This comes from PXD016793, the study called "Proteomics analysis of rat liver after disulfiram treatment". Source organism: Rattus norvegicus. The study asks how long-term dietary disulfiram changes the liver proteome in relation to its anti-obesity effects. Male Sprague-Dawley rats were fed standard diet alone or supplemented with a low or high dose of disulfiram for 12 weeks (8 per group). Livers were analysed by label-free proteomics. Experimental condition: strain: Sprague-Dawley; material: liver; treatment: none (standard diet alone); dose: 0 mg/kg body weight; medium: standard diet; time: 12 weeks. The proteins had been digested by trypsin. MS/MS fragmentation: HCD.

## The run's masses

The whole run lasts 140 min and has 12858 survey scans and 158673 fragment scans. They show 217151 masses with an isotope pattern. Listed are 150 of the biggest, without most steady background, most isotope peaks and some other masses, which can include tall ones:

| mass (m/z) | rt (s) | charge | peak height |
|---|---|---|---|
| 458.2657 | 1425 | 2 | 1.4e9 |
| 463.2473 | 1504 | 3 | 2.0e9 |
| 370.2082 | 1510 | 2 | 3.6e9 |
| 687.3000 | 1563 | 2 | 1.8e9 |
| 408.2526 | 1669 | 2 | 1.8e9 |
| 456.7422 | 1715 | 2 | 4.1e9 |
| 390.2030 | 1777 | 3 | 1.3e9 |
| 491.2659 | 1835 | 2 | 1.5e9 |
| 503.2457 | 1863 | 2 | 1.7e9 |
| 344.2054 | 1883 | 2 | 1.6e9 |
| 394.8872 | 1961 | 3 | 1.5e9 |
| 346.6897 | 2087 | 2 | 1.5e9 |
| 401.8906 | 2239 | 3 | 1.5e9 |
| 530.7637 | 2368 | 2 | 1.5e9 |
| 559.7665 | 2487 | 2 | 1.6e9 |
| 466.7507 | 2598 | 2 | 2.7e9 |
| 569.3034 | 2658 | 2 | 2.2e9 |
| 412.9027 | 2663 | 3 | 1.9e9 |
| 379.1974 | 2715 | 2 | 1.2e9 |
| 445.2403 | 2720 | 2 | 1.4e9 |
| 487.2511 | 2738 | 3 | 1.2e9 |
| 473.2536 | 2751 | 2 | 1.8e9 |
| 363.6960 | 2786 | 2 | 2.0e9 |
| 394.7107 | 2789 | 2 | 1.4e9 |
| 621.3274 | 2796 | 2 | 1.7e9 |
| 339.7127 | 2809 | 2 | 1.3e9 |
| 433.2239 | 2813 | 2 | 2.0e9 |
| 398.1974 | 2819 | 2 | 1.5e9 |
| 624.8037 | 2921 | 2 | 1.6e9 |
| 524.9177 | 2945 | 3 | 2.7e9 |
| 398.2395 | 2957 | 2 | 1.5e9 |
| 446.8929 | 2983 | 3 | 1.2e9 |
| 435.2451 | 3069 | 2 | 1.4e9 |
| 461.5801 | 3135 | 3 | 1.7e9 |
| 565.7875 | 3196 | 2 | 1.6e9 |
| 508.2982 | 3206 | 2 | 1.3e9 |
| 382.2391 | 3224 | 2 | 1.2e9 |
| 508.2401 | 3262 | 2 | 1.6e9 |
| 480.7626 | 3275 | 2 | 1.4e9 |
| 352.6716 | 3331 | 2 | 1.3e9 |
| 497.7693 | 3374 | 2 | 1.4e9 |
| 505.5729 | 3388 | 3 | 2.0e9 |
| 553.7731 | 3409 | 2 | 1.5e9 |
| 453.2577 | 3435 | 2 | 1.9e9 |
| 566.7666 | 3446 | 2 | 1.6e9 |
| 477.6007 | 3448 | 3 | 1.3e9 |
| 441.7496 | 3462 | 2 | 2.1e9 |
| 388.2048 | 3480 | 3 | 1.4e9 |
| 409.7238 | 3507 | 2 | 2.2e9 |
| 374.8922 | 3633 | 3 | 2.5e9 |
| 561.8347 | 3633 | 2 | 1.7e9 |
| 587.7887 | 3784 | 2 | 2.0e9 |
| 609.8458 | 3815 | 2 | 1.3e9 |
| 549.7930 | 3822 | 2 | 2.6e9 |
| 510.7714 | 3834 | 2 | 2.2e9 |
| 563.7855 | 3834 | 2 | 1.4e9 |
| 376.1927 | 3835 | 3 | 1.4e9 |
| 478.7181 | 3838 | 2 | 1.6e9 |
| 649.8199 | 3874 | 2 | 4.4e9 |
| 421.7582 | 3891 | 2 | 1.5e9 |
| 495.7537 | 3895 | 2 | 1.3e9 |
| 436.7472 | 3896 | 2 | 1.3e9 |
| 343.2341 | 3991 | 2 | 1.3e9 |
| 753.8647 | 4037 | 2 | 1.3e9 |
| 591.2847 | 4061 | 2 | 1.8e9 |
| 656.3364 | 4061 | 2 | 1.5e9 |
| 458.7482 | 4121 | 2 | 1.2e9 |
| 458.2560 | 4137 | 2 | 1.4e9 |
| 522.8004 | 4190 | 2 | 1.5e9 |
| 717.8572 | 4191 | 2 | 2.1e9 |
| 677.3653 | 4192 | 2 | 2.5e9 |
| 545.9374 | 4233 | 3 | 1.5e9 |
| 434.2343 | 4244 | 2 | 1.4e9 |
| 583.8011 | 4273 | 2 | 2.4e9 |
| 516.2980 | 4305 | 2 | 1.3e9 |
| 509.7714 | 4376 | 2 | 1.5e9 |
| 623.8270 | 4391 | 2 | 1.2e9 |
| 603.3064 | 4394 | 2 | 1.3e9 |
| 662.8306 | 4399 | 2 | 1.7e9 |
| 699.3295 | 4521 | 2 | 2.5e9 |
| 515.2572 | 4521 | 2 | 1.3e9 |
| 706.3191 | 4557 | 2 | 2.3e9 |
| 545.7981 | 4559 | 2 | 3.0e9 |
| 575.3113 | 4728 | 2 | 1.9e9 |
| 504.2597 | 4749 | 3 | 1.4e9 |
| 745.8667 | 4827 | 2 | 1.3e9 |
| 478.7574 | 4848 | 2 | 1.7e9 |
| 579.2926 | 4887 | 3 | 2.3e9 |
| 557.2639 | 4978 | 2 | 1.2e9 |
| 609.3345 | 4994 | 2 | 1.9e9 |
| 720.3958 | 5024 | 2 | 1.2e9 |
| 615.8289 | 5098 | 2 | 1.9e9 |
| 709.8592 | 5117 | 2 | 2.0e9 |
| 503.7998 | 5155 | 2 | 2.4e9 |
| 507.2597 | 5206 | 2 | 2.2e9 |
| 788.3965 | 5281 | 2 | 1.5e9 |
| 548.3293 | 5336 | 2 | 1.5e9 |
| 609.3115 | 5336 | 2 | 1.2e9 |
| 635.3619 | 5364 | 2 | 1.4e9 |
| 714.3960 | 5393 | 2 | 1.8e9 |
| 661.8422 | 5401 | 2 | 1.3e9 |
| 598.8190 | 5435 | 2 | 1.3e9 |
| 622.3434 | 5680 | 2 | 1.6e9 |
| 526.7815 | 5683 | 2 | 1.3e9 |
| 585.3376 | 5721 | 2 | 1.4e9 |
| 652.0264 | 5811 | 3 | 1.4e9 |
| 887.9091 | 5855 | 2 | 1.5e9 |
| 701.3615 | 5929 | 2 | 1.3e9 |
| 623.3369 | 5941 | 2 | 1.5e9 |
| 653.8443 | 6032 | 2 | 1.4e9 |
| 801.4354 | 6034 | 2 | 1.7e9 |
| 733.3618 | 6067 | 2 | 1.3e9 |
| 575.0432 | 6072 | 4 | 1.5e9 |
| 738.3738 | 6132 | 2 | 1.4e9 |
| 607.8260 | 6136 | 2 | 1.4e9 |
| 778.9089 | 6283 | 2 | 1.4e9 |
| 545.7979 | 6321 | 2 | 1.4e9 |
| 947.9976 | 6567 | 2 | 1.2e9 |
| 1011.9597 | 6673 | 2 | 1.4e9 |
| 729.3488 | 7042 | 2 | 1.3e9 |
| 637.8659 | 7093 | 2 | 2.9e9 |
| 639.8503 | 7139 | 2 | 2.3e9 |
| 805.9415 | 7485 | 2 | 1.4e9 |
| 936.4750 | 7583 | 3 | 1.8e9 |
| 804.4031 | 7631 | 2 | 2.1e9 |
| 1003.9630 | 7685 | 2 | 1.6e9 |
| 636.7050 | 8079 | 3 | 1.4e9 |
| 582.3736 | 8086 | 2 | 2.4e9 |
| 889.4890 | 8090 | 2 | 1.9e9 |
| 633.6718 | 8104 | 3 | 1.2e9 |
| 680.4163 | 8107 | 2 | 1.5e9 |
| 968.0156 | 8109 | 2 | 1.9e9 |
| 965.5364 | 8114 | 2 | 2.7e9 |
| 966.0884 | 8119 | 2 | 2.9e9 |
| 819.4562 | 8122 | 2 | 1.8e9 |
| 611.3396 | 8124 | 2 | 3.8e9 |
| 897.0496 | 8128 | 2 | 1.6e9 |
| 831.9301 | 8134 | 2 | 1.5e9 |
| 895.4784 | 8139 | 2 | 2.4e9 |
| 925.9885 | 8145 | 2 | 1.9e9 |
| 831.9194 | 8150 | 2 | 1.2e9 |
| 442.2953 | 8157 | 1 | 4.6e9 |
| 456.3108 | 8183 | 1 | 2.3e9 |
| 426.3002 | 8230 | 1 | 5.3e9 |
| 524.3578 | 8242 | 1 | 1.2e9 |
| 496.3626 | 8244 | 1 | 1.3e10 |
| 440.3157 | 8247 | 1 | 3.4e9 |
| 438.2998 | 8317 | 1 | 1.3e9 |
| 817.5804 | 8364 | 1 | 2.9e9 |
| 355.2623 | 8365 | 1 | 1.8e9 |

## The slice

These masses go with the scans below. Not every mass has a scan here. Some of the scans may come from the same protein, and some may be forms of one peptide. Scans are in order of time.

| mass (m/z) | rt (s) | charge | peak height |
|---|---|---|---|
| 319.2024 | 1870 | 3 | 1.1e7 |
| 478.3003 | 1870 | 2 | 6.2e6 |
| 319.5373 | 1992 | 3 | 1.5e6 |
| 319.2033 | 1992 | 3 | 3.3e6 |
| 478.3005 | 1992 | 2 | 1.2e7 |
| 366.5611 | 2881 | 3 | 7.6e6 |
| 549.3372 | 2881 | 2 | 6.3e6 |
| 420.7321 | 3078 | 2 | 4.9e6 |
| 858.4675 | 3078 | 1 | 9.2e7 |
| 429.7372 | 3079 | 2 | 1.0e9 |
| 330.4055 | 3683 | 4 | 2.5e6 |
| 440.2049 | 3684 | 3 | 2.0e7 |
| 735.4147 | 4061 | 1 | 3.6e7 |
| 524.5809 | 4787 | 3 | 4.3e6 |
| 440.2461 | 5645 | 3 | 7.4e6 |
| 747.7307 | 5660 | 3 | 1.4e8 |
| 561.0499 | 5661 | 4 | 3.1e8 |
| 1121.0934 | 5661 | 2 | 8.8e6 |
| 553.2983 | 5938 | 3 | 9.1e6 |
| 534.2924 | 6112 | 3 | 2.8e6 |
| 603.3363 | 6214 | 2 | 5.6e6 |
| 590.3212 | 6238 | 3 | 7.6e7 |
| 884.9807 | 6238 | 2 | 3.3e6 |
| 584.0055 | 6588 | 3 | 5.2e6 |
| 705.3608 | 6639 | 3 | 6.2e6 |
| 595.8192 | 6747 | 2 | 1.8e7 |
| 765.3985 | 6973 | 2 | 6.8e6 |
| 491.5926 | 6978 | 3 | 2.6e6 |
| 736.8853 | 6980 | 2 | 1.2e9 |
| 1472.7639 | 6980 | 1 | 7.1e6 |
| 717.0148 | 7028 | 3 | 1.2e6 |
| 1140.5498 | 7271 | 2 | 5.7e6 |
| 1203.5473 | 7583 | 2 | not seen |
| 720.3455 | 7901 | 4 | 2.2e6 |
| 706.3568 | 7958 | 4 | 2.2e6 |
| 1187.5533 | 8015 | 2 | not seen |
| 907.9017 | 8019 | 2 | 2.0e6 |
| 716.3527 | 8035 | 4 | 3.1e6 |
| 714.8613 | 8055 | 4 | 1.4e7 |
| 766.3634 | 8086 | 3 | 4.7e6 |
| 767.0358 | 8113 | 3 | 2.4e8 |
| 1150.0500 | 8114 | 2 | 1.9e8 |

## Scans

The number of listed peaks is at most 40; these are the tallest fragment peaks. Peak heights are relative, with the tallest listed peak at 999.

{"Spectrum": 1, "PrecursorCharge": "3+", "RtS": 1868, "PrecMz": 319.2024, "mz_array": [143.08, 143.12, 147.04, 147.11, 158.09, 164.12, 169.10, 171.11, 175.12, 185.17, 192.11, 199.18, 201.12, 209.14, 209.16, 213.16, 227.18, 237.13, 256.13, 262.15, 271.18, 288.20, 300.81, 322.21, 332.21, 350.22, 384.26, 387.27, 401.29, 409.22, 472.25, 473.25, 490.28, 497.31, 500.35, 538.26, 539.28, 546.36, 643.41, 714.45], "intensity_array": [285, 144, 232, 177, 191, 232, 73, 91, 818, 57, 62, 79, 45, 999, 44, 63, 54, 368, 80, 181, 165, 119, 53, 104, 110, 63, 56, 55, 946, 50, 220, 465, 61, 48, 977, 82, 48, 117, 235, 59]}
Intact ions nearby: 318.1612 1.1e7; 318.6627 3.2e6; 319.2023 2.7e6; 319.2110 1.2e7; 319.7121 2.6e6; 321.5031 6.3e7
Peak annotations:
a2	143.12
y1	147.11
b2	171.11
y6(2+)	322.21
y5	546.36
y6	643.41
y7	714.45
Suggested sequence: VAAAPGTLKK
Estimated probability: 0.90
Competing matches: QLAEILLR (0.05)

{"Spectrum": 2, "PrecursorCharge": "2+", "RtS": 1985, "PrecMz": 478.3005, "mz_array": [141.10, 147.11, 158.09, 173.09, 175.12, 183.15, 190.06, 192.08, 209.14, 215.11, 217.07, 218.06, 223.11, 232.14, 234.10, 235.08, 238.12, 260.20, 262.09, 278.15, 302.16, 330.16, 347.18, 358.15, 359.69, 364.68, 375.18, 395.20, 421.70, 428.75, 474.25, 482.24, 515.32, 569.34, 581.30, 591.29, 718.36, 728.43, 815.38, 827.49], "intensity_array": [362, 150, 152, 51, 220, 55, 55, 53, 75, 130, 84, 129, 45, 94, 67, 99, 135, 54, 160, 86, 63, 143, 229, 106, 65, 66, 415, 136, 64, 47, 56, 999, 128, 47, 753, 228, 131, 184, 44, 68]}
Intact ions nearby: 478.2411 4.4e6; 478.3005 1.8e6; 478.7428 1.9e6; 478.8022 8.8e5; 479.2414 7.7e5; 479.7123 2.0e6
Peak annotations:
y1	147.11
y2	260.20
y5	515.32
y6-NH3	569.34
y8	728.43
y9	827.49
Suggested sequence: KVAAAPGTLK
Estimated probability: 0.90

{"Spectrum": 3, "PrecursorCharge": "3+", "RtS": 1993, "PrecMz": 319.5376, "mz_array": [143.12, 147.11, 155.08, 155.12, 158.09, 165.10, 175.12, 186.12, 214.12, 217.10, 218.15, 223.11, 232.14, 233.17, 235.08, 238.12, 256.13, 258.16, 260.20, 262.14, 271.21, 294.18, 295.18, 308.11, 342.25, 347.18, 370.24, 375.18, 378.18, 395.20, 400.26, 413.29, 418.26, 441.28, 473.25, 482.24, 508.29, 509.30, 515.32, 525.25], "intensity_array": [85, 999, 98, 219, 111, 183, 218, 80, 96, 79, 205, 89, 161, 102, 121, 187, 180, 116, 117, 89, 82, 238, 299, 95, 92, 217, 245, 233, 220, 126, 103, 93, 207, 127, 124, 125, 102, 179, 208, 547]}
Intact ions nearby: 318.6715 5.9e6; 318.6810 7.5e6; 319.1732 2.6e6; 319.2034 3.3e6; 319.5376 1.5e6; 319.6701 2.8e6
Peak annotations:
y1	147.11
internal AAA	214.12
internal PGT-H2O	238.12
internal PGT	256.13
y5(2+)	258.16
y2	260.20
a3	271.21
a4	342.25
b4	370.24
y4-H2O	400.26
a5	413.29
y4	418.26
b5	441.28
y5	515.32
Suggested sequence: KVAAAPGTLK at M+1
Estimated probability: 0.99

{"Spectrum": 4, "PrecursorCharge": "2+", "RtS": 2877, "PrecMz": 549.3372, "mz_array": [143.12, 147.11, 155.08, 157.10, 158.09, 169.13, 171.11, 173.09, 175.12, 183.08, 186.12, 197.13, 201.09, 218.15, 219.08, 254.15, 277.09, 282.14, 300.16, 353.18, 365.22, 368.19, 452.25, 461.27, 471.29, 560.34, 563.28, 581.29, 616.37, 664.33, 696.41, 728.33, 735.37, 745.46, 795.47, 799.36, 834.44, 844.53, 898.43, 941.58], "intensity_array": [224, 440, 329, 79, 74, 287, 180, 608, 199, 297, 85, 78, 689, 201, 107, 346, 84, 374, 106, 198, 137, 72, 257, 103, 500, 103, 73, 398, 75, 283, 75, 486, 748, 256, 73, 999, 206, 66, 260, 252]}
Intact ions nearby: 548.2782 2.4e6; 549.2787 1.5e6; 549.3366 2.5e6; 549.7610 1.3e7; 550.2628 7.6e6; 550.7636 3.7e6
Peak annotations:
y1	147.11
b2	157.10
b3	254.15
y4	461.27
y8(2+)	471.29
y5	560.34
internal PVK(cam)VTN	696.41
y6	745.46
y7	844.53
y8	941.58
Suggested sequence: GVPVK(cam)VTNVK
Estimated probability: 0.90

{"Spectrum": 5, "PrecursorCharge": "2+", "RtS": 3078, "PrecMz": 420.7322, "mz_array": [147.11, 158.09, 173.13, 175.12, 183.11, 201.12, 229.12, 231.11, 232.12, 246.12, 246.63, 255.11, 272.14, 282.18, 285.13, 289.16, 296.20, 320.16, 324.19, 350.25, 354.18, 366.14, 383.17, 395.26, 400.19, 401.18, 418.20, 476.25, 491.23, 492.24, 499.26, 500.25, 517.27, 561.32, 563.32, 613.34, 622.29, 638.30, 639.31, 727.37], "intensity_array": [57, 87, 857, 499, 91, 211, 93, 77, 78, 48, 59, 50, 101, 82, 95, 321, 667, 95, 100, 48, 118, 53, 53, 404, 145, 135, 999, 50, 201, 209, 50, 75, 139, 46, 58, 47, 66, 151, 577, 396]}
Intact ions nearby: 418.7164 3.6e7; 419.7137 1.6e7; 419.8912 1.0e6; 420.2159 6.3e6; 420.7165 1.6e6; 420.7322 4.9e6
Peak annotations:
y1-NH3	158.09
y1	175.12
a2	183.11
internal VE-CO	201.12
internal VE	229.12
y2-NH3	272.14
y2	289.16
a3	296.20
b3	324.19
y3-H2O	400.19
y3-NH3	401.18
y3	418.20
y4-H2O	499.26
y4-NH3	500.25
y4	517.27
y5-NH3	613.34
y6	727.37
Suggested sequence: ID(-h2o)IVENR
Estimated probability: 0.80

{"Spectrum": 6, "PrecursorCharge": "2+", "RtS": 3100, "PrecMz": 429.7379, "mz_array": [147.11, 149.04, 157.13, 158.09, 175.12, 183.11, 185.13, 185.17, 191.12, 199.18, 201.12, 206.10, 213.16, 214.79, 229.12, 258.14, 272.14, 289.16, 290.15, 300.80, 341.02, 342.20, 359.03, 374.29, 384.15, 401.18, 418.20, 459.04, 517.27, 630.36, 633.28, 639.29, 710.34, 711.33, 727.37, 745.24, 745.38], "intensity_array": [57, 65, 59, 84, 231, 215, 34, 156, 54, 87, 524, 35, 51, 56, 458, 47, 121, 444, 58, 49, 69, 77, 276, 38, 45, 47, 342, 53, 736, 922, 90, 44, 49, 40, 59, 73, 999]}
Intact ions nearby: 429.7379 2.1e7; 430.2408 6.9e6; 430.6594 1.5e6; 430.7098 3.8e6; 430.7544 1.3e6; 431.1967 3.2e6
Peak annotations:
y1-NH3	158.09
y1	175.12
internal IV-CO	185.17
a2	201.12
internal IV	213.16
b2	229.12
y2-NH3	272.14
y2	289.16
b3	342.20
y3-NH3	401.18
y3	418.20
y4	517.27
y5	630.36
y6-H2O	727.37
y6	745.38
Suggested sequence: IDIVENR
Estimated probability: 0.99

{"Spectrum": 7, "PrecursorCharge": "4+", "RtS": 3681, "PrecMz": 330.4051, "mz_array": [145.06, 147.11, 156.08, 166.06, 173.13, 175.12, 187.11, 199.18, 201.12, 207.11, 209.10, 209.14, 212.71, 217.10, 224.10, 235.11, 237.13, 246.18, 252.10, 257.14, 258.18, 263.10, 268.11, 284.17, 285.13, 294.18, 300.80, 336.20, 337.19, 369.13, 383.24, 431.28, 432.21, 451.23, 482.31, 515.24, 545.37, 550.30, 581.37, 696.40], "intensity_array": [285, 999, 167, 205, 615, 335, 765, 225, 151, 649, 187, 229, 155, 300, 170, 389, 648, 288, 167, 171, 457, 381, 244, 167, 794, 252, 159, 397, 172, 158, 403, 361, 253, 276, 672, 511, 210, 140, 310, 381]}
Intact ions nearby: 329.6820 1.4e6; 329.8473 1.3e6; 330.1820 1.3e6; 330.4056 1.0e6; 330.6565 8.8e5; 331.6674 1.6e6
Peak annotations:
y1	147.11
a2	257.14
y2	284.17
b2	285.13
internal C(cam)AH	369.13
b3	432.21
y4	515.24
Suggested sequence: FHFGDSLC(cam)AHK
Estimated probability: 0.99

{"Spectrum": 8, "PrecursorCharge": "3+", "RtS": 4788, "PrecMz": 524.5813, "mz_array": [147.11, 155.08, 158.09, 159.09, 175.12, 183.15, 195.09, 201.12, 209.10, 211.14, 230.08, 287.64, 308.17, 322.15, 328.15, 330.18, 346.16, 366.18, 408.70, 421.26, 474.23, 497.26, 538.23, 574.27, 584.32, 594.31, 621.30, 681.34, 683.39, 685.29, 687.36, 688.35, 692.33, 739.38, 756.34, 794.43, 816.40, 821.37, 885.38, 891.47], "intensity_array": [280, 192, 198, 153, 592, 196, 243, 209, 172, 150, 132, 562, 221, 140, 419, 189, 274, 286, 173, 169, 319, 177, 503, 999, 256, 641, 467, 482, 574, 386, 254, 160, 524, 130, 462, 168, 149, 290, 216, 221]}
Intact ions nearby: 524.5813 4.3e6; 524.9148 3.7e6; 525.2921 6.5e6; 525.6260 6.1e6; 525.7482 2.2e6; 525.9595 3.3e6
Peak annotations:
y1-NH3	158.09
y1	175.12
b2	209.10
b5(2+)	287.64
b3-H2O	328.15
b3	346.16
internal HLD	366.18
b7(2+)	408.70
y4-CH4SO	474.23
y4	538.23
b5	574.27
y5-CH4SO	621.30
y5	685.29
b6	687.36
y6-CH4SO	692.33
y6	756.34
b7	816.40
y7-CH4SO	821.37
y7	885.38
Suggested sequence: HAHLDIEAFTM(ox)DR
Estimated probability: 0.99

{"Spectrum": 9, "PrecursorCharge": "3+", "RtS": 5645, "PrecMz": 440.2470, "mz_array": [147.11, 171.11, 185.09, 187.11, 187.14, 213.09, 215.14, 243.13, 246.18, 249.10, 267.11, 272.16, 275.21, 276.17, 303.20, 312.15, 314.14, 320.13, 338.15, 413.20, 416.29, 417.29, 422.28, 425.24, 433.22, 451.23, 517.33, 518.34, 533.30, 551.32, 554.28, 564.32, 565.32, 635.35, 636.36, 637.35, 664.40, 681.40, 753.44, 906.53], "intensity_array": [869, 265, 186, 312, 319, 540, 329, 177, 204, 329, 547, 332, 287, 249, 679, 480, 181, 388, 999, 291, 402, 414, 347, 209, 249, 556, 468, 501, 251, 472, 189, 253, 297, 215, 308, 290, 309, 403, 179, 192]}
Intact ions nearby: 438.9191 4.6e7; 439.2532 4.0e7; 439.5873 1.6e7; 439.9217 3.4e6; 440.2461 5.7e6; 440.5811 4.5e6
Peak annotations:
y1	147.11
a2	171.11
y2	275.21
internal PDV	312.15
b3	314.14
b4	413.20
y3	422.28
internal PDVL	425.24
y4-H2O	533.30
y4	551.32
internal PDVLE	554.28
y5	664.40
y7	906.53
Suggested sequence: TPDVLEIEFKK
Estimated probability: 0.99

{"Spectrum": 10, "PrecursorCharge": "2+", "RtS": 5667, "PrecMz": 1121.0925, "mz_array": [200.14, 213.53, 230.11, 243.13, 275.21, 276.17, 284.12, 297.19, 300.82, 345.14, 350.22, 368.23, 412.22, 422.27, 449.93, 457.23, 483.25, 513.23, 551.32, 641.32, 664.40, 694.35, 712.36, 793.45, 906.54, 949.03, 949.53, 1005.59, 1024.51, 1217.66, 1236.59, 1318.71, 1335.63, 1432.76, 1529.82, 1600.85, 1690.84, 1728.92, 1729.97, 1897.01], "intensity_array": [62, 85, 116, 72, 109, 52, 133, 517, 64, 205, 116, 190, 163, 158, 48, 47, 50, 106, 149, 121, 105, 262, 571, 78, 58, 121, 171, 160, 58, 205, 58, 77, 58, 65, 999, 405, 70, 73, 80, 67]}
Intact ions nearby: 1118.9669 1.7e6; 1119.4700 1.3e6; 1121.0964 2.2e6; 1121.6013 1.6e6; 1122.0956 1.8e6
Compared with scan 9, the neutral mass is about 922.45 Da heavier. The peaks in common include scan 9's y2, y3, y4, y5 and y7. Shifted by that mass: that scan's b3 to 1236.59 (b12 here), b4 to 1335.63 (b13 here).
Peak annotations:
internal AK	200.14
b2	230.11
internal LE	243.13
y2	275.21
internal FK	276.17
internal DPA	284.12
internal PAK	297.19
b3	345.14
internal PAKA	368.23
internal DPAK	412.22
y3	422.27
b5	513.23
y4	551.32
b6	641.32
y5	664.40
b7-H2O	694.35
b7	712.36
y6	793.45
y7	906.54
y17(2+)	949.03
y17(2+) isotope	949.53
y8	1005.59
b10	1024.51
y10	1217.66
b12	1236.59
y11	1318.71
b13	1335.63
y12	1432.76
y13	1529.82
y14	1600.85
b16	1690.84
y17	1897.01
Suggested sequence: TQDPAKAPNTPDVLEIEFKK
Estimated probability: 0.99

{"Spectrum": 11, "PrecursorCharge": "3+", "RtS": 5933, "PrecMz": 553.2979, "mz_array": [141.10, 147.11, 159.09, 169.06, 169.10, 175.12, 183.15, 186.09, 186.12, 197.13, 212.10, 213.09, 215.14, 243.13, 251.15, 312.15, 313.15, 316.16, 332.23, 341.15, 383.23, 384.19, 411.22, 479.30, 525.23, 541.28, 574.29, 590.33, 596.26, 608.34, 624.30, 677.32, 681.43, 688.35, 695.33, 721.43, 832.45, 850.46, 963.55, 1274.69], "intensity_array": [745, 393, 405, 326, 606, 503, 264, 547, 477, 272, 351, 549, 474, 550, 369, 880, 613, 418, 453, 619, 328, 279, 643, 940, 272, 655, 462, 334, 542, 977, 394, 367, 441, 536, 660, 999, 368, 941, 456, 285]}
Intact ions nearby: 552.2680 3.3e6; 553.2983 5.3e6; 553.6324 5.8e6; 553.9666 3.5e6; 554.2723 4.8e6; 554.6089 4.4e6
Peak annotations:
a2	141.10
y1	147.11
b2	169.10
internal PN	212.10
internal PD	213.09
internal LE-CO	215.14
internal LE	243.13
internal PDV	312.15
internal PNT	313.15
y2	332.23
b4	384.19
y3	479.30
internal PNTPD	525.23
y4-H2O	590.33
b6	596.26
y4	608.34
internal PNTPDV	624.30
b7-H2O	677.32
b7	695.33
y5	721.43
y6-H2O	832.45
y6	850.46
y7	963.55
y10	1274.69
Suggested sequence: APNTPDVLEIEFK(cam)K
Estimated probability: 0.80
Competing matches: APNTPDVLEIEFKK(cam) (0.05)

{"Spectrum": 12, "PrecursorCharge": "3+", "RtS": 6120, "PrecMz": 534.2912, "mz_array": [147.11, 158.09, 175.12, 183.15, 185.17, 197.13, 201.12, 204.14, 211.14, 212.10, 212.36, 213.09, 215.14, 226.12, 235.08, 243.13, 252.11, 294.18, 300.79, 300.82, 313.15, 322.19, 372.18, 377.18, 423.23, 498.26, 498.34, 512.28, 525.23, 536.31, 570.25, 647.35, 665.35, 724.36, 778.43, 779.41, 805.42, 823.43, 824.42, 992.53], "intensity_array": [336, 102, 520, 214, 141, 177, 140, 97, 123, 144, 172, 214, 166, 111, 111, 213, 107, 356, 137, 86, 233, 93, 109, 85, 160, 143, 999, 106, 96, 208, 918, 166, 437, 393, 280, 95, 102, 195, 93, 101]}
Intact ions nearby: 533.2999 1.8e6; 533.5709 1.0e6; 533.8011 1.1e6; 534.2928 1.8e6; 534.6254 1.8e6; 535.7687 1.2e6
Peak annotations:
y1	147.11
y2	294.18
internal PNT	313.15
internal EIE	372.18
y3	423.23
b5	512.28
internal PNTPD	525.23
y4	536.31
y5-H2O	647.35
y5	665.35
b7	724.36
y6	778.43
b8-H2O	805.42
b8	823.43
y8	992.53
Suggested sequence: KAPNTPDVLEIEFK
Estimated probability: 0.99

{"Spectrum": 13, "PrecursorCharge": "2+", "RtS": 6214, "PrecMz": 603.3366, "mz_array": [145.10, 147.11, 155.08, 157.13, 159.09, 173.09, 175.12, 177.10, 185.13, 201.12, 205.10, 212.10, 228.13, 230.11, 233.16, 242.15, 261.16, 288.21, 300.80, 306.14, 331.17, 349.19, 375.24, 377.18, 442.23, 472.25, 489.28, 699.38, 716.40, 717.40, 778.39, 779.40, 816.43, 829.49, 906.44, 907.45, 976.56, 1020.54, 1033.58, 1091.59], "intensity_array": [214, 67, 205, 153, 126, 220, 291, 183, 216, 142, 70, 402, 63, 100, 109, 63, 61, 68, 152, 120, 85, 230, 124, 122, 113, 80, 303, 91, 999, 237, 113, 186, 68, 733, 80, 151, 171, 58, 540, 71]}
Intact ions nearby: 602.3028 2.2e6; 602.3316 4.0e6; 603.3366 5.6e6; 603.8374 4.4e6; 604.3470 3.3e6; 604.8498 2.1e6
Peak annotations:
a2	145.10
b2-H2O	155.08
b2	173.09
y1	175.12
internal GF-CO	177.10
internal SL	201.12
internal GF	205.10
b3-H2O	212.10
internal IN	228.13
b3	230.11
internal FI-CO	233.16
internal FI	261.16
y2	288.21
internal TGF	306.14
a4	349.19
y3	375.24
b4	377.18
b5-H2O	472.25
y4	489.28
b7-H2O	699.38
y6	716.40
b7	717.40
y7	829.49
y8	976.56
y9	1033.58
Suggested sequence: ATGFININSLR
Estimated probability: 0.99

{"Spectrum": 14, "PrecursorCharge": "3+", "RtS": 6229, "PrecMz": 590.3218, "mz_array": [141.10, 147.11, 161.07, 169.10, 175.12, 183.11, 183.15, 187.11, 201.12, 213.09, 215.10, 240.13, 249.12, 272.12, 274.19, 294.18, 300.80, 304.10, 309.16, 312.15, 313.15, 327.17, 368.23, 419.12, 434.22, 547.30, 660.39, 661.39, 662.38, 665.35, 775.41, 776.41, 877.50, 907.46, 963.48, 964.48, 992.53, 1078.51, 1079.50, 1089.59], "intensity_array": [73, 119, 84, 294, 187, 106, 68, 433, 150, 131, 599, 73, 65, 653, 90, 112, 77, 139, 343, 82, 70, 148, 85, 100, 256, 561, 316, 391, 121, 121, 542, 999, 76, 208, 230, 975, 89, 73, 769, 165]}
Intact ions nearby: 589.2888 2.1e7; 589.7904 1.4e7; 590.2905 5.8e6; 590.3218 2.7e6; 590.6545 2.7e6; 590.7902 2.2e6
Compared with scan 12, the neutral mass is about 168.09 Da heavier. Recurring here: scan 12's y1, y2, y5 and y8.
Peak annotations:
a2	141.10
y1	147.11
b2	169.10
y2	294.18
b4	368.23
y5	665.35
y7	877.50
y8	992.53
y9	1089.59
Suggested sequence: PAKAPNTPDVLEIEFK
Estimated probability: 0.90

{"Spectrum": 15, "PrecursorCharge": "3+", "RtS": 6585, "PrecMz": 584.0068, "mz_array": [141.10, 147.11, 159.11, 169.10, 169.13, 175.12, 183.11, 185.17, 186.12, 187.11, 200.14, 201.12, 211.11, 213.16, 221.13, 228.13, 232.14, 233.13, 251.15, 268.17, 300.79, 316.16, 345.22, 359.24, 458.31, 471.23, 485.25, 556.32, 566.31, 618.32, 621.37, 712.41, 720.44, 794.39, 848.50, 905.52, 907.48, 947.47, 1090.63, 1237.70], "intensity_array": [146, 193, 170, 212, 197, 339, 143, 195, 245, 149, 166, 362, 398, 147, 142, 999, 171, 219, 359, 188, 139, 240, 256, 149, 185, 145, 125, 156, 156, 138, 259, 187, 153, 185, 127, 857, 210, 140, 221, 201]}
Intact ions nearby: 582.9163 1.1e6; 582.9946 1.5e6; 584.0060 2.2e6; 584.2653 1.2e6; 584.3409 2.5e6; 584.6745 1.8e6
Peak annotations:
internal VS-CO	159.11
internal VS-H2O	169.10
y1	175.12
internal VS	187.11
a2	200.14
b2-NH3	211.11
b2	228.13
y2	232.14
y3	345.22
y4	458.31
b10-H2O(2+)	556.32
y5	621.37
y12(2+)	712.41
y6	720.44
y7	848.50
y8	905.52
y9	1090.63
y10	1237.70
Suggested sequence: VQVSVFK(cam)GQVYILGR
Estimated probability: 0.90

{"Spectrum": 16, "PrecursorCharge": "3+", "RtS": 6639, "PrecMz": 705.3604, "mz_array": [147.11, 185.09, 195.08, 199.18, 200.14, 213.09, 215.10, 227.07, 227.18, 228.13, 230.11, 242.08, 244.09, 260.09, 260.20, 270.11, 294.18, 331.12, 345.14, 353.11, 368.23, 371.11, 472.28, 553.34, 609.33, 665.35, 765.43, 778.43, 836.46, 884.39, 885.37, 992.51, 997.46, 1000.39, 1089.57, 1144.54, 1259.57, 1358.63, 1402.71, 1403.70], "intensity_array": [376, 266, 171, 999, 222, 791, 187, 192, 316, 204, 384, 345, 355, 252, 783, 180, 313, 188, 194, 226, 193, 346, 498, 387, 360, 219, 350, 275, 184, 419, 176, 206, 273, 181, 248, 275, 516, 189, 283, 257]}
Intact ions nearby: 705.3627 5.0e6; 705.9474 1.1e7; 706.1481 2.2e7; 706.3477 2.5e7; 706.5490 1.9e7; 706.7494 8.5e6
Against scan 10, this peptide measures about 127.11 Da lighter. Recurring here: that scan's b2 and b3. Shifted by that mass: scan 10's y13 to 1402.71 (y12 here).
Peak annotations:
y1	147.11
b2-NH3	213.09
b2	230.11
y2	294.18
b3	345.14
internal PAKA	368.23
y5	665.35
y6	778.43
y9	1089.57
y12	1402.71
Suggested sequence: TQDPAKAPN(deam)TPDVLEIEFK
Estimated probability: 0.90

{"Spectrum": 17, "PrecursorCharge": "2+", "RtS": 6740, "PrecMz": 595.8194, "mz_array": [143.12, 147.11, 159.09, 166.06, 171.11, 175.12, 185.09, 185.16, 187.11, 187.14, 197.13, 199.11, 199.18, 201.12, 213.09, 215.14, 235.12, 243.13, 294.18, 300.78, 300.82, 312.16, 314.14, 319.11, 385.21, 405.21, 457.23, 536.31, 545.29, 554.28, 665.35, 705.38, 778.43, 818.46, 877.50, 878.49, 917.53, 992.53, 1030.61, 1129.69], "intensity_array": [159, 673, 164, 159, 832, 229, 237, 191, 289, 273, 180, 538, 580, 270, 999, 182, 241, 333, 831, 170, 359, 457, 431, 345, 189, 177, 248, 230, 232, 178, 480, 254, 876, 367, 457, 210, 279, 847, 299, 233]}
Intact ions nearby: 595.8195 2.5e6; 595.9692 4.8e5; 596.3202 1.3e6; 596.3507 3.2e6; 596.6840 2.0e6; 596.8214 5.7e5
Compared with scan 9, the neutral mass is about 128.09 Da lighter. Shared peaks include scan 9's b3 and y1. Moved by the same mass: scan 9's y3 to 294.18 (y2 here), y5 to 536.31 (y4 here), y7 to 778.43 (y6 here).
Peak annotations:
y1	147.11
a2	171.11
internal PD-CO	185.09
b2	199.11
internal PD	213.09
internal LE-CO	215.14
internal LE	243.13
y2	294.18
internal PDV	312.16
b3	314.14
y3-H2O	405.21
internal DVLE	457.23
y4	536.31
y9(2+)	545.29
y5	665.35
y6	778.43
y7	877.50
y8	992.53
Suggested sequence: TPDVLEIEFK
Estimated probability: 0.99

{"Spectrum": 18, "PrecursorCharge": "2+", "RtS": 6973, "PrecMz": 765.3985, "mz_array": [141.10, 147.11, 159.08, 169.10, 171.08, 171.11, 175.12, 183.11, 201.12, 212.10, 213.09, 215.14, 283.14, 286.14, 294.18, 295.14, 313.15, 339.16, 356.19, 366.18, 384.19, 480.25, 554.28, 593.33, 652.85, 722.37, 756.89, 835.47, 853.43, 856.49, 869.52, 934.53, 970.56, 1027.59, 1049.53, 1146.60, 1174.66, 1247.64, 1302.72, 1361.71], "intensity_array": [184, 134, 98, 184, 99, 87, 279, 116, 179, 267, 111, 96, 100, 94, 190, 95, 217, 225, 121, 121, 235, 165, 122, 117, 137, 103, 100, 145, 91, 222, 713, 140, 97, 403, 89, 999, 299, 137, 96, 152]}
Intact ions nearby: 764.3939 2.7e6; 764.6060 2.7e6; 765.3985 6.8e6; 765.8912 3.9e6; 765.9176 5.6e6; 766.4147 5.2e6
Peak annotations:
a2	141.10
y1	147.11
b2	169.10
internal PN	212.10
internal PD	213.09
b3	283.14
y2	294.18
internal PNT-H2O	295.14
internal PNT	313.15
a4	356.19
b4-H2O	366.18
b4	384.19
y3	480.25
internal PDVLE	554.28
y4	593.33
y5	722.37
prec-NH3(2+)	756.89
y6	835.47
y7	934.53
y8	1049.53
y9	1146.60
y10	1247.64
y11	1361.71
Suggested sequence: APNTPDVLEIE(cam)FK
Estimated probability: 0.90

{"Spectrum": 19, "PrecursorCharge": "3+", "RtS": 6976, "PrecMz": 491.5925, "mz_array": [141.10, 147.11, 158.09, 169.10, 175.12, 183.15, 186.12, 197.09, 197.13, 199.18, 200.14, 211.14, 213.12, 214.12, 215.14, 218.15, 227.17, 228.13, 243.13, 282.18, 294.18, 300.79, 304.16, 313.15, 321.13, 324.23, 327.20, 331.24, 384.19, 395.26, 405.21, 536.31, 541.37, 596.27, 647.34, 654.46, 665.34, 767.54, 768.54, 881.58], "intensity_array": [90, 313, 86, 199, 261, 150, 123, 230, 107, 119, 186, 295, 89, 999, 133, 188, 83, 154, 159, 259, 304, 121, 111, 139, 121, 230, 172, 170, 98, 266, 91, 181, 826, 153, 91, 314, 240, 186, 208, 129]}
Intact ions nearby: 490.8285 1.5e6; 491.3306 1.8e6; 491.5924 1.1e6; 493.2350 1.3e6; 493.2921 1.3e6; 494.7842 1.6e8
Against scan 18, this peptide measures about 57.03 Da lighter. The peaks in common include that scan's b2, b4, y1 and y2. Shifted by that mass: scan 18's y4 to 536.31, y5 to 665.34.
Peak annotations:
a2	141.10
y1	147.11
b2	169.10
y2	294.18
internal PNT	313.15
b4	384.19
y3-H2O	405.21
y4	536.31
b6	596.27
y5-H2O	647.34
y5	665.34
Suggested sequence: APNTPDVLEIEFK
Estimated probability: 0.99

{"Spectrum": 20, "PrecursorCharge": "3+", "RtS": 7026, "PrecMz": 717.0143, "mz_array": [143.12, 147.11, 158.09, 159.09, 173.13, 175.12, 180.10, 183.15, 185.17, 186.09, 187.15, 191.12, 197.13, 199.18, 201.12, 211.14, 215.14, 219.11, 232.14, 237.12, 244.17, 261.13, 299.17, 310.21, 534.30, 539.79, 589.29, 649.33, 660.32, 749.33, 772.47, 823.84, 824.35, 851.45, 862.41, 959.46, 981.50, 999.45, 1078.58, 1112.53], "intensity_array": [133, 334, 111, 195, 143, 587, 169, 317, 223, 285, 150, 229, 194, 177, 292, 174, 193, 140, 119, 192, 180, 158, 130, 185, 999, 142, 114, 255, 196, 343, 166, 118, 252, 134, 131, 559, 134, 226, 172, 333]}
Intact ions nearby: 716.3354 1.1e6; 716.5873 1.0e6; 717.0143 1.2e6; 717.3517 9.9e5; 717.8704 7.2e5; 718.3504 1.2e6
Peak annotations:
y1-NH3	158.09
y1	175.12
y2	232.14
y5	589.29
y6	749.33
y7	862.41
y8	959.46
Suggested sequence: TNM(ox)LLQLDGSTPIC(cam)EDIGR
Estimated probability: 0.90

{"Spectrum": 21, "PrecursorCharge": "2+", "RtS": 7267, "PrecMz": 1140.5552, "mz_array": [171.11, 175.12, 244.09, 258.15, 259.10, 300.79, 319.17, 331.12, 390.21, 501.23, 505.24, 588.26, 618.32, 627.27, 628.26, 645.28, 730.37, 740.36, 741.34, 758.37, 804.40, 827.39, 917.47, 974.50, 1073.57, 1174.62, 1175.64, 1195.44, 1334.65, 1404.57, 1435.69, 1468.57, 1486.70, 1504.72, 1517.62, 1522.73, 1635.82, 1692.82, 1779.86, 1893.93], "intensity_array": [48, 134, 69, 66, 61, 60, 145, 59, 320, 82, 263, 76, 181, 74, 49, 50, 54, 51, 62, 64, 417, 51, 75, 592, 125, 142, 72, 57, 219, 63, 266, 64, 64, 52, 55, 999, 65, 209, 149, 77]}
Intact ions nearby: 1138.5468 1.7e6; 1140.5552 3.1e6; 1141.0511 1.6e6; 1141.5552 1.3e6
Peak annotations:
b2	171.11
y1	175.12
internal EN	244.09
b3	258.15
internal NSG	259.10
y3	319.17
internal SEN	331.12
y4	390.21
b5	501.23
y5	505.24
b6	588.26
y6	618.32
b7-H2O	627.27
b7-NH3	628.26
b7	645.28
a8	730.37
b8-H2O	740.36
b8-NH3	741.34
b8	758.37
y7	804.40
b9-H2O	827.39
y9	974.50
y10	1073.57
y11	1174.62
y12	1334.65
y13	1435.69
y14-H2O	1504.72
y14	1522.73
y15	1635.82
y16	1692.82
y17	1779.86
Suggested sequence: VASENSGISTC(cam)TVGLWIDAGSR
Estimated probability: 0.99

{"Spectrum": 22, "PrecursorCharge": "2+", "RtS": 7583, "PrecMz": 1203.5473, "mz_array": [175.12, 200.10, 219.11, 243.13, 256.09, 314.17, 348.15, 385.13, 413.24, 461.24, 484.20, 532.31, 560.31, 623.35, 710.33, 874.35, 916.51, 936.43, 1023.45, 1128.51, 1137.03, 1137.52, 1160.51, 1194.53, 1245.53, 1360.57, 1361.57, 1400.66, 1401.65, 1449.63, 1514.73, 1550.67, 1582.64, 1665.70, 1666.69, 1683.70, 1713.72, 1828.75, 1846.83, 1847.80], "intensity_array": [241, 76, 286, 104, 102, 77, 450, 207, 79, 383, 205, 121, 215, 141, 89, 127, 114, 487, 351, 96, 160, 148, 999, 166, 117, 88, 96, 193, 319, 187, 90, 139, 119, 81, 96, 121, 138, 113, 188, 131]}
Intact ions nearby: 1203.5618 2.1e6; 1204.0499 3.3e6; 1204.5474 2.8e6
Peak annotations:
y1	175.12
b2	219.11
internal EL	243.13
internal AEL	314.17
b3	348.15
internal AELV	413.24
b4	461.24
a5	532.31
b5	560.31
y5	710.33
y7	936.43
y8	1023.45
y9	1160.51
prec-H2O(2+)	1194.53
y10-H2O	1360.57
y10-NH3	1361.57
y13-H2O	1665.70
y13-NH3	1666.69
y13	1683.70
y14-H2O	1828.75
Suggested sequence: FAELVYTGFW(diox)HSPEC(cam)EFVR
Estimated probability: 0.85

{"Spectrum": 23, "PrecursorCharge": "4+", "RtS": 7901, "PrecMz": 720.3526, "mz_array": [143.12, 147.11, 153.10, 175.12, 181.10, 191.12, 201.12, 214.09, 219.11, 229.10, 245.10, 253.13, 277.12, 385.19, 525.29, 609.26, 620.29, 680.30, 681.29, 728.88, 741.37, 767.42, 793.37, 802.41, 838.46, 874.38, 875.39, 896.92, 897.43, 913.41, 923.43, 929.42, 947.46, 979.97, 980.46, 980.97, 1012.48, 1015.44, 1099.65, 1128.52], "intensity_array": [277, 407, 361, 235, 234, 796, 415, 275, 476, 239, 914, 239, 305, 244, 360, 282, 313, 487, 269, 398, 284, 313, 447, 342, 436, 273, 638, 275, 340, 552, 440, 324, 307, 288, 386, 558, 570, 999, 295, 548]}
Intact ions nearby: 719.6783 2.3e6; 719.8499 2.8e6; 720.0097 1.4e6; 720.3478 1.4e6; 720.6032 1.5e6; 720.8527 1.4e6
Peak annotations:
y1	175.12
y5	525.29
y13(2+)	728.88
y7	767.42
y14(2+)	802.41
y8	838.46
b10	1015.44
b11	1128.52
Suggested sequence: DGTTHSTSLDLFM(ox)YLNEVAGK(cam)HGVGR
Estimated probability: 0.35

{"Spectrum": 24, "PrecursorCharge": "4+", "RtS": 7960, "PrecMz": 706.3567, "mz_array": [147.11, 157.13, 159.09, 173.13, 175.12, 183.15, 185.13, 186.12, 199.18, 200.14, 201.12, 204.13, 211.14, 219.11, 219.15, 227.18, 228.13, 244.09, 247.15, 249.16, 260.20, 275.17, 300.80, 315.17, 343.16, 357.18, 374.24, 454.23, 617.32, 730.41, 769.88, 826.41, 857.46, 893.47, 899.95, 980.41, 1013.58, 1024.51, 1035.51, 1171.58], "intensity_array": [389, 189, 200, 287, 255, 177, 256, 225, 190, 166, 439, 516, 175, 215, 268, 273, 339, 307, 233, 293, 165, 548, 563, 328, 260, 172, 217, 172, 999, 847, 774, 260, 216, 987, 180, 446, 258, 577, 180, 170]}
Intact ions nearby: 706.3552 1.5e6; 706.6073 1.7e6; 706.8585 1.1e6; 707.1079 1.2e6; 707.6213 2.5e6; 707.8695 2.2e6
Peak annotations:
y1	147.11
a2	173.13
y2-H2O	186.12
internal LN-CO	200.14
b2	201.12
y2	204.13
internal LN	228.13
internal NE	244.09
y3	275.17
b3	315.17
internal NEV	343.16
internal LNE	357.18
y4	374.24
y6	617.32
y7	730.41
b15(2+)	769.88
b16(2+)	826.41
y8	893.47
b17(2+)	899.95
y9	1024.51
b10	1035.51
y10	1171.58
Suggested sequence: VTNVKD(-h2o)GTTHSTSLDLFMYLNEVAGK
Estimated probability: 0.25
Competing matches: VTNVKDGTTHSTSLD(-h2o)LFMYLNEVAGK (0.20); VTNVKDGT(-h2o)THSTSLDLFMYLNEVAGK (0.10); VTNVKDGTT(-h2o)HSTSLDLFMYLNEVAGK (0.10)

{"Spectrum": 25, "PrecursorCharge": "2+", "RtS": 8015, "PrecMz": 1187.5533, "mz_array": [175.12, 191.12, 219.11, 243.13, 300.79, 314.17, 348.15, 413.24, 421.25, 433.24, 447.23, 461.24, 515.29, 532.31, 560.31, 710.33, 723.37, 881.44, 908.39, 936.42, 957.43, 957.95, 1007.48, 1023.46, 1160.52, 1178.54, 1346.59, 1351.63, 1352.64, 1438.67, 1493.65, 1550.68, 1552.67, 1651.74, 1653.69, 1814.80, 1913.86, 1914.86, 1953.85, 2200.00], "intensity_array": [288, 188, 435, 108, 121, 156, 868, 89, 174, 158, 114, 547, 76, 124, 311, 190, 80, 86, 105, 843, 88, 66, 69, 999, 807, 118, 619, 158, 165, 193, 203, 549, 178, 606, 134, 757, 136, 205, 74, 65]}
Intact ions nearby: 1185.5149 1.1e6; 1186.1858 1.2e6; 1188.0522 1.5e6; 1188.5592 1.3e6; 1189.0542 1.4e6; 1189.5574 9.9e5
Compared with scan 22, this peptide measures about 31.99 Da lighter. Recurring here: scan 22's b3, b4, b5, y1, y5, y7, y8 and y9. Shifted by that mass: scan 22's y13 to 1651.74.
Peak annotations:
y1	175.12
a2	191.12
b2	219.11
internal EL	243.13
internal AEL	314.17
b3	348.15
internal AELV	413.24
y3	421.25
a4	433.24
b4	461.24
a5	532.31
b5	560.31
y5	710.33
b6	723.37
b8	881.44
y7	936.42
y15(2+)	957.43
y8	1023.46
y9	1160.52
prec-H2O(2+)	1178.54
y10	1346.59
b11	1351.63
b11 isotope	1352.64
b12	1438.67
y11	1493.65
y12	1550.68
y13	1651.74
y14	1814.80
y15	1913.86
y15 isotope	1914.86
b16	1953.85
b18	2200.00
Suggested sequence: FAELVYTGFWHSPEC(cam)EFVR
Estimated probability: 0.99

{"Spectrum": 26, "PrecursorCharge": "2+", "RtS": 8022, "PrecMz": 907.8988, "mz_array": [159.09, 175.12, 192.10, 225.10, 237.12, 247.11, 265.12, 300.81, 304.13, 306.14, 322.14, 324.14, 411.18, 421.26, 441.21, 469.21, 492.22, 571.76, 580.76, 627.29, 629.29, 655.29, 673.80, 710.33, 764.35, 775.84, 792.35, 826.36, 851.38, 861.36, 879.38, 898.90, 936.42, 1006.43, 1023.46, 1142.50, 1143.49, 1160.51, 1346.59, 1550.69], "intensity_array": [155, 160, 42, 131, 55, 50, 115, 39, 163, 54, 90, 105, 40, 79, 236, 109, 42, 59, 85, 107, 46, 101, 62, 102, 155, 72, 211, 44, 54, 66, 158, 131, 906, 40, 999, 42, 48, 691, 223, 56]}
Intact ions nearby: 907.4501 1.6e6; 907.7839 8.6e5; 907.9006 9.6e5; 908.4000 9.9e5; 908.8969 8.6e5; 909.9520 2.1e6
Compared with scan 25, this peptide measures about 559.31 Da lighter. The peaks in common include scan 25's y1, y3, y5, y7, y8, y9, y10 and y12. Moved by the same mass: scan 25's b8 to 322.14 (b3 here), b12 to 879.38 (b7 here).
Peak annotations:
W immonium	159.09
y1	175.12
internal HS	225.10
a2	237.12
b2-H2O	247.11
b2	265.12
b3-H2O	304.13
internal TGF	306.14
b3	322.14
internal WH	324.14
internal WHS	411.18
y3	421.26
a4	441.21
b4	469.21
internal TGFW	492.22
y9-H2O(2+)	571.76
y9(2+)	580.76
a5	627.29
b5	655.29
y10(2+)	673.80
y5	710.33
a6	764.35
y12(2+)	775.84
b6	792.35
y13(2+)	826.36
a7	851.38
b7-H2O	861.36
b7	879.38
prec-H2O(2+)	898.90
y7	936.42
y8-NH3	1006.43
y8	1023.46
y9-H2O	1142.50
y9-NH3	1143.49
y9	1160.51
y10	1346.59
y12	1550.69
Suggested sequence: YTGFWHSPEC(cam)EFVR
Estimated probability: 0.99

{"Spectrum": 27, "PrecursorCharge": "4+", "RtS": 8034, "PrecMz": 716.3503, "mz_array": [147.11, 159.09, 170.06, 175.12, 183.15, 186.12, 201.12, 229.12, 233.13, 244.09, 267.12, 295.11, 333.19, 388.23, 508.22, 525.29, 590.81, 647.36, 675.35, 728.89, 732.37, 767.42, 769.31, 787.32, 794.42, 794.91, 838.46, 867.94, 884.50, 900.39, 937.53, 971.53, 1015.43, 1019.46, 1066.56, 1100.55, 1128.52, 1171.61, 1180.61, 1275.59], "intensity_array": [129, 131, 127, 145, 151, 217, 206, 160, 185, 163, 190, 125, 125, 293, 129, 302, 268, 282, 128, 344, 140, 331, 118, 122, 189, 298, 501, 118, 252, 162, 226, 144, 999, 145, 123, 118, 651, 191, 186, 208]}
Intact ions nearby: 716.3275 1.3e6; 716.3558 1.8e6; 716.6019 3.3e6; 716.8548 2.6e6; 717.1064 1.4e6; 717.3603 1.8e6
Peak annotations:
y1	175.12
internal SL	201.12
internal LD	229.12
internal NE	244.09
internal MY-CO	267.12
internal MY	295.11
y4	388.23
b10(2+)	508.22
y5	525.29
y11(2+)	590.81
y12(2+)	647.36
y13(2+)	728.89
y7	767.42
b8-H2O	769.31
b8	787.32
y14(2+)	794.42
y14(2+) isotope	794.91
y8	838.46
y15(2+)	867.94
y9	937.53
b10	1015.43
y10	1066.56
b11	1128.52
y11	1180.61
b12	1275.59
Suggested sequence: DGTTHSTSLDLFMYLNEVAGK(cam)HGVGR
Estimated probability: 0.70

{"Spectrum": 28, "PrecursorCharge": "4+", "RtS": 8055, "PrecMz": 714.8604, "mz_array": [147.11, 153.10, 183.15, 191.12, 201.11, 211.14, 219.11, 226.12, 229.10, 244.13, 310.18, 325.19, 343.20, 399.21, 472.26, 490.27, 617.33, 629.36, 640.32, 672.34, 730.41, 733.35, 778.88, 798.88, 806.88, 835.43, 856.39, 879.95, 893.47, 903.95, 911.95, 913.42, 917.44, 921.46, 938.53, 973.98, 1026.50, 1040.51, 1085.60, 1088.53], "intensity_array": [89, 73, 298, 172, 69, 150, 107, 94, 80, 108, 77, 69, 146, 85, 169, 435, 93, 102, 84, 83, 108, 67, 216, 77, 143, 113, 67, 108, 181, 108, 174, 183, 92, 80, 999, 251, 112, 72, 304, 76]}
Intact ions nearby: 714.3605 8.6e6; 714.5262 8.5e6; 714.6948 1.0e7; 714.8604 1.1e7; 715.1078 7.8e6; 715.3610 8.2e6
Peak annotations:
y1	147.11
b8-H2O(2+)	399.21
y6	617.33
b6-NH3	640.32
y7	730.41
b15(2+)	778.88
b16(2+)	835.43
y8	893.47
y9	1040.51
Suggested sequence: VTNVKDGTTHSTSLDLFM(ox)YLNEVAGK
Estimated probability: 0.90

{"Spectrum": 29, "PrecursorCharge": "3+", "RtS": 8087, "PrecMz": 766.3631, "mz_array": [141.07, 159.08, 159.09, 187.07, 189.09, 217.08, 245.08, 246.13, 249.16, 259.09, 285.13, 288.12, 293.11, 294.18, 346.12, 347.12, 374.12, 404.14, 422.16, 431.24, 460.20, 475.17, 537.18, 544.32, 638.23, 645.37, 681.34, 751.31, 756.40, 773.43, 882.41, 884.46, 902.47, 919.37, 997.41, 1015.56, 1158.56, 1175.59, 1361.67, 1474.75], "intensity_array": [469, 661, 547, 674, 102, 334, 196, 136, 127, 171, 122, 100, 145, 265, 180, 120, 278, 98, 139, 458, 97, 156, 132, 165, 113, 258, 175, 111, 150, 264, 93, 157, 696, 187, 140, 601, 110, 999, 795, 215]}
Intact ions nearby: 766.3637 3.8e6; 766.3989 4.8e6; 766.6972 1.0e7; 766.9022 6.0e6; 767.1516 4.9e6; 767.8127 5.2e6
Peak annotations: none made
Suggested sequence: no peptide assigned

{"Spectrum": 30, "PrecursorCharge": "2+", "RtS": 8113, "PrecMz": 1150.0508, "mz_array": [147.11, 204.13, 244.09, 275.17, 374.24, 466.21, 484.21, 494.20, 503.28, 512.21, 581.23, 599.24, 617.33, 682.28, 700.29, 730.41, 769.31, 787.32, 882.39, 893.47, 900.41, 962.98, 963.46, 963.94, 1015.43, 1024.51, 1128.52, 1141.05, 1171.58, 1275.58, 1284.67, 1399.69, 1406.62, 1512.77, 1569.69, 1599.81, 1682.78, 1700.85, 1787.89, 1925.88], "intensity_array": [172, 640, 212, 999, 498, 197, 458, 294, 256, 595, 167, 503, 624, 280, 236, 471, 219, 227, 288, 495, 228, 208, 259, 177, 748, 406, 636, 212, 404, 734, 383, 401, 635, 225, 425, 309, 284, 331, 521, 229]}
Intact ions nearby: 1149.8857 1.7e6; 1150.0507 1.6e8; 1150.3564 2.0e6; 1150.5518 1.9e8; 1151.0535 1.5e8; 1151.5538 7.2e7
Against scan 28, this peptide measures about 557.33 Da lighter. Shared peaks include that scan's y1, y6, y7 and y8.
Peak annotations:
y1	147.11
y2	204.13
internal NE	244.09
y3	275.17
y4	374.24
a5	484.21
b5-H2O	494.20
y5	503.28
b5	512.21
b6-H2O	581.23
b6	599.24
y6	617.33
b7-H2O	682.28
b7	700.29
y7	730.41
b8-H2O	769.31
b8	787.32
b9-H2O	882.39
y8	893.47
b9	900.41
y17(2+)	962.98
b10	1015.43
y9	1024.51
b11	1128.52
prec-H2O(2+)	1141.05
y10	1171.58
b12	1275.58
y11	1284.67
y12	1399.69
b13	1406.62
y13	1512.77
b14	1569.69
y14	1599.81
b15	1682.78
y15	1700.85
y16	1787.89
Suggested sequence: DGTTHSTSLDLFMYLNEVAGK
Estimated probability: 0.99

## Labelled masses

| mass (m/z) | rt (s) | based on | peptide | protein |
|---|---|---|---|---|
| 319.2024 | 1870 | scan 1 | VAAAPGTLKK | a variant or close relative of Rpl7 |
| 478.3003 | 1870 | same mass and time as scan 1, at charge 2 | VAAAPGTLKK | a variant or close relative of Rpl7 |
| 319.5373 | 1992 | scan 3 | KVAAAPGTLK at M+1 | a variant or close relative of Rpl7 |
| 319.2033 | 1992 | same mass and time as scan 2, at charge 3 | KVAAAPGTLK | a variant or close relative of Rpl7 |
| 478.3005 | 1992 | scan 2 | KVAAAPGTLK | a variant or close relative of Rpl7 |
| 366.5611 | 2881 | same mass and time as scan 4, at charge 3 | GVPVK(cam)VTNVK | Ass1 |
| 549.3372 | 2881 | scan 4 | GVPVK(cam)VTNVK | Ass1 |
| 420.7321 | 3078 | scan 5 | ID(-h2o)IVENR (uncertain) | Ass1, if the peptide is right |
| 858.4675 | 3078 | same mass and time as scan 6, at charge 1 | IDIVENR | Ass1 |
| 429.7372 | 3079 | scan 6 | IDIVENR | Ass1 |
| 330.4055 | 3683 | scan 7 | FHFGDSLC(cam)AHK | Pmpcb |
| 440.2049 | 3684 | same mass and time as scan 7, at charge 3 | FHFGDSLC(cam)AHK | Pmpcb |
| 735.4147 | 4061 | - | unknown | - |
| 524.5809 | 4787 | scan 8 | HAHLDIEAFTM(ox)DR | Ass1 |
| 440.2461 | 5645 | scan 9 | TPDVLEIEFKK | Ass1 |
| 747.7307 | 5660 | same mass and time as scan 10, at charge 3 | TQDPAKAPNTPDVLEIEFKK | Ass1 |
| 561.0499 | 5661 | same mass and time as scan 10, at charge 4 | TQDPAKAPNTPDVLEIEFKK | Ass1 |
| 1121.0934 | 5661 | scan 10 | TQDPAKAPNTPDVLEIEFKK | Ass1 |
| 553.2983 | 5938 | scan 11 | APNTPDVLEIEFK(cam)K (site uncertain) | Ass1 |
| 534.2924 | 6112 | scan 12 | KAPNTPDVLEIEFK | Ass1 |
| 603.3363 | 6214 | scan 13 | ATGFININSLR | Ass1 |
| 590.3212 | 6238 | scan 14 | PAKAPNTPDVLEIEFK | Ass1 |
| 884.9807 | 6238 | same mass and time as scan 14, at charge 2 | PAKAPNTPDVLEIEFK | Ass1 |
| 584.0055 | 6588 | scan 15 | VQVSVFK(cam)GQVYILGR | Ass1 |
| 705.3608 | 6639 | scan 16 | TQDPAKAPN(deam)TPDVLEIEFK | Ass1 |
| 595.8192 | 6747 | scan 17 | TPDVLEIEFK | Ass1 |
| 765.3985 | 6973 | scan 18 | APNTPDVLEIE(cam)FK | Ass1 |
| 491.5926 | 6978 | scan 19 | APNTPDVLEIEFK | Ass1 |
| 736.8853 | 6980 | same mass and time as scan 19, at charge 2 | APNTPDVLEIEFK | Ass1 |
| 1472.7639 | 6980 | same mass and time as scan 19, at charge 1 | APNTPDVLEIEFK | Ass1 |
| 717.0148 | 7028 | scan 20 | TNM(ox)LLQLDGSTPIC(cam)EDIGR | Pmpcb |
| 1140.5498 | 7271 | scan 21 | VASENSGISTC(cam)TVGLWIDAGSR | Pmpcb |
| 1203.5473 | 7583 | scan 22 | FAELVYTGFW(diox)HSPEC(cam)EFVR | Ass1 |
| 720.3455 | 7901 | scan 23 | DGTTHSTSLDLFM(ox)YLNEVAGK(cam)HGVGR (only a guess) | Ass1, if the peptide is right |
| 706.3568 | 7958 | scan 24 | VTNVKD(-h2o)GTTHSTSLDLFMYLNEVAGK (only a guess) | Ass1, if the peptide is right |
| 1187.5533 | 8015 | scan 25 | FAELVYTGFWHSPEC(cam)EFVR | Ass1 |
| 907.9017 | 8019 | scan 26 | YTGFWHSPEC(cam)EFVR | Ass1 |
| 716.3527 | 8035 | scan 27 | DGTTHSTSLDLFMYLNEVAGK(cam)HGVGR (uncertain) | Ass1, if the peptide is right |
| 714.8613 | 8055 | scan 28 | VTNVKDGTTHSTSLDLFM(ox)YLNEVAGK | Ass1 |
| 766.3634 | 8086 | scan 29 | unknown | - |
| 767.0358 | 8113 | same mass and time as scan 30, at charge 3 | DGTTHSTSLDLFMYLNEVAGK | Ass1 |
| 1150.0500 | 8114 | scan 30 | DGTTHSTSLDLFMYLNEVAGK | Ass1 |

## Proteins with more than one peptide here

- Scans 1, 2 and 3: 2 peptides of Large ribosomal subunit protein uL30 (Rpl7, P05426) or of its close relatives.
- Scans 4, 6, 8, 9, 10, 11, 12, 13, 14, 15, 16, 17, 18, 19, 22, 25, 26, 28 and 30: 17 peptides of Argininosuccinate synthase (Ass1, P09034). These scans cover residues 210-260, 266-272, 292-304, 317-335, 349-363 and 388-398 of its 412 residues. Scans 5, 23, 24 and 27 may belong here too.
- Scans 7, 20 and 21: 3 peptides of Mitochondrial-processing peptidase subunit beta (Pmpcb, Q03346). These scans cover residues 69-90, 258-268 and 406-424 of its 489 residues.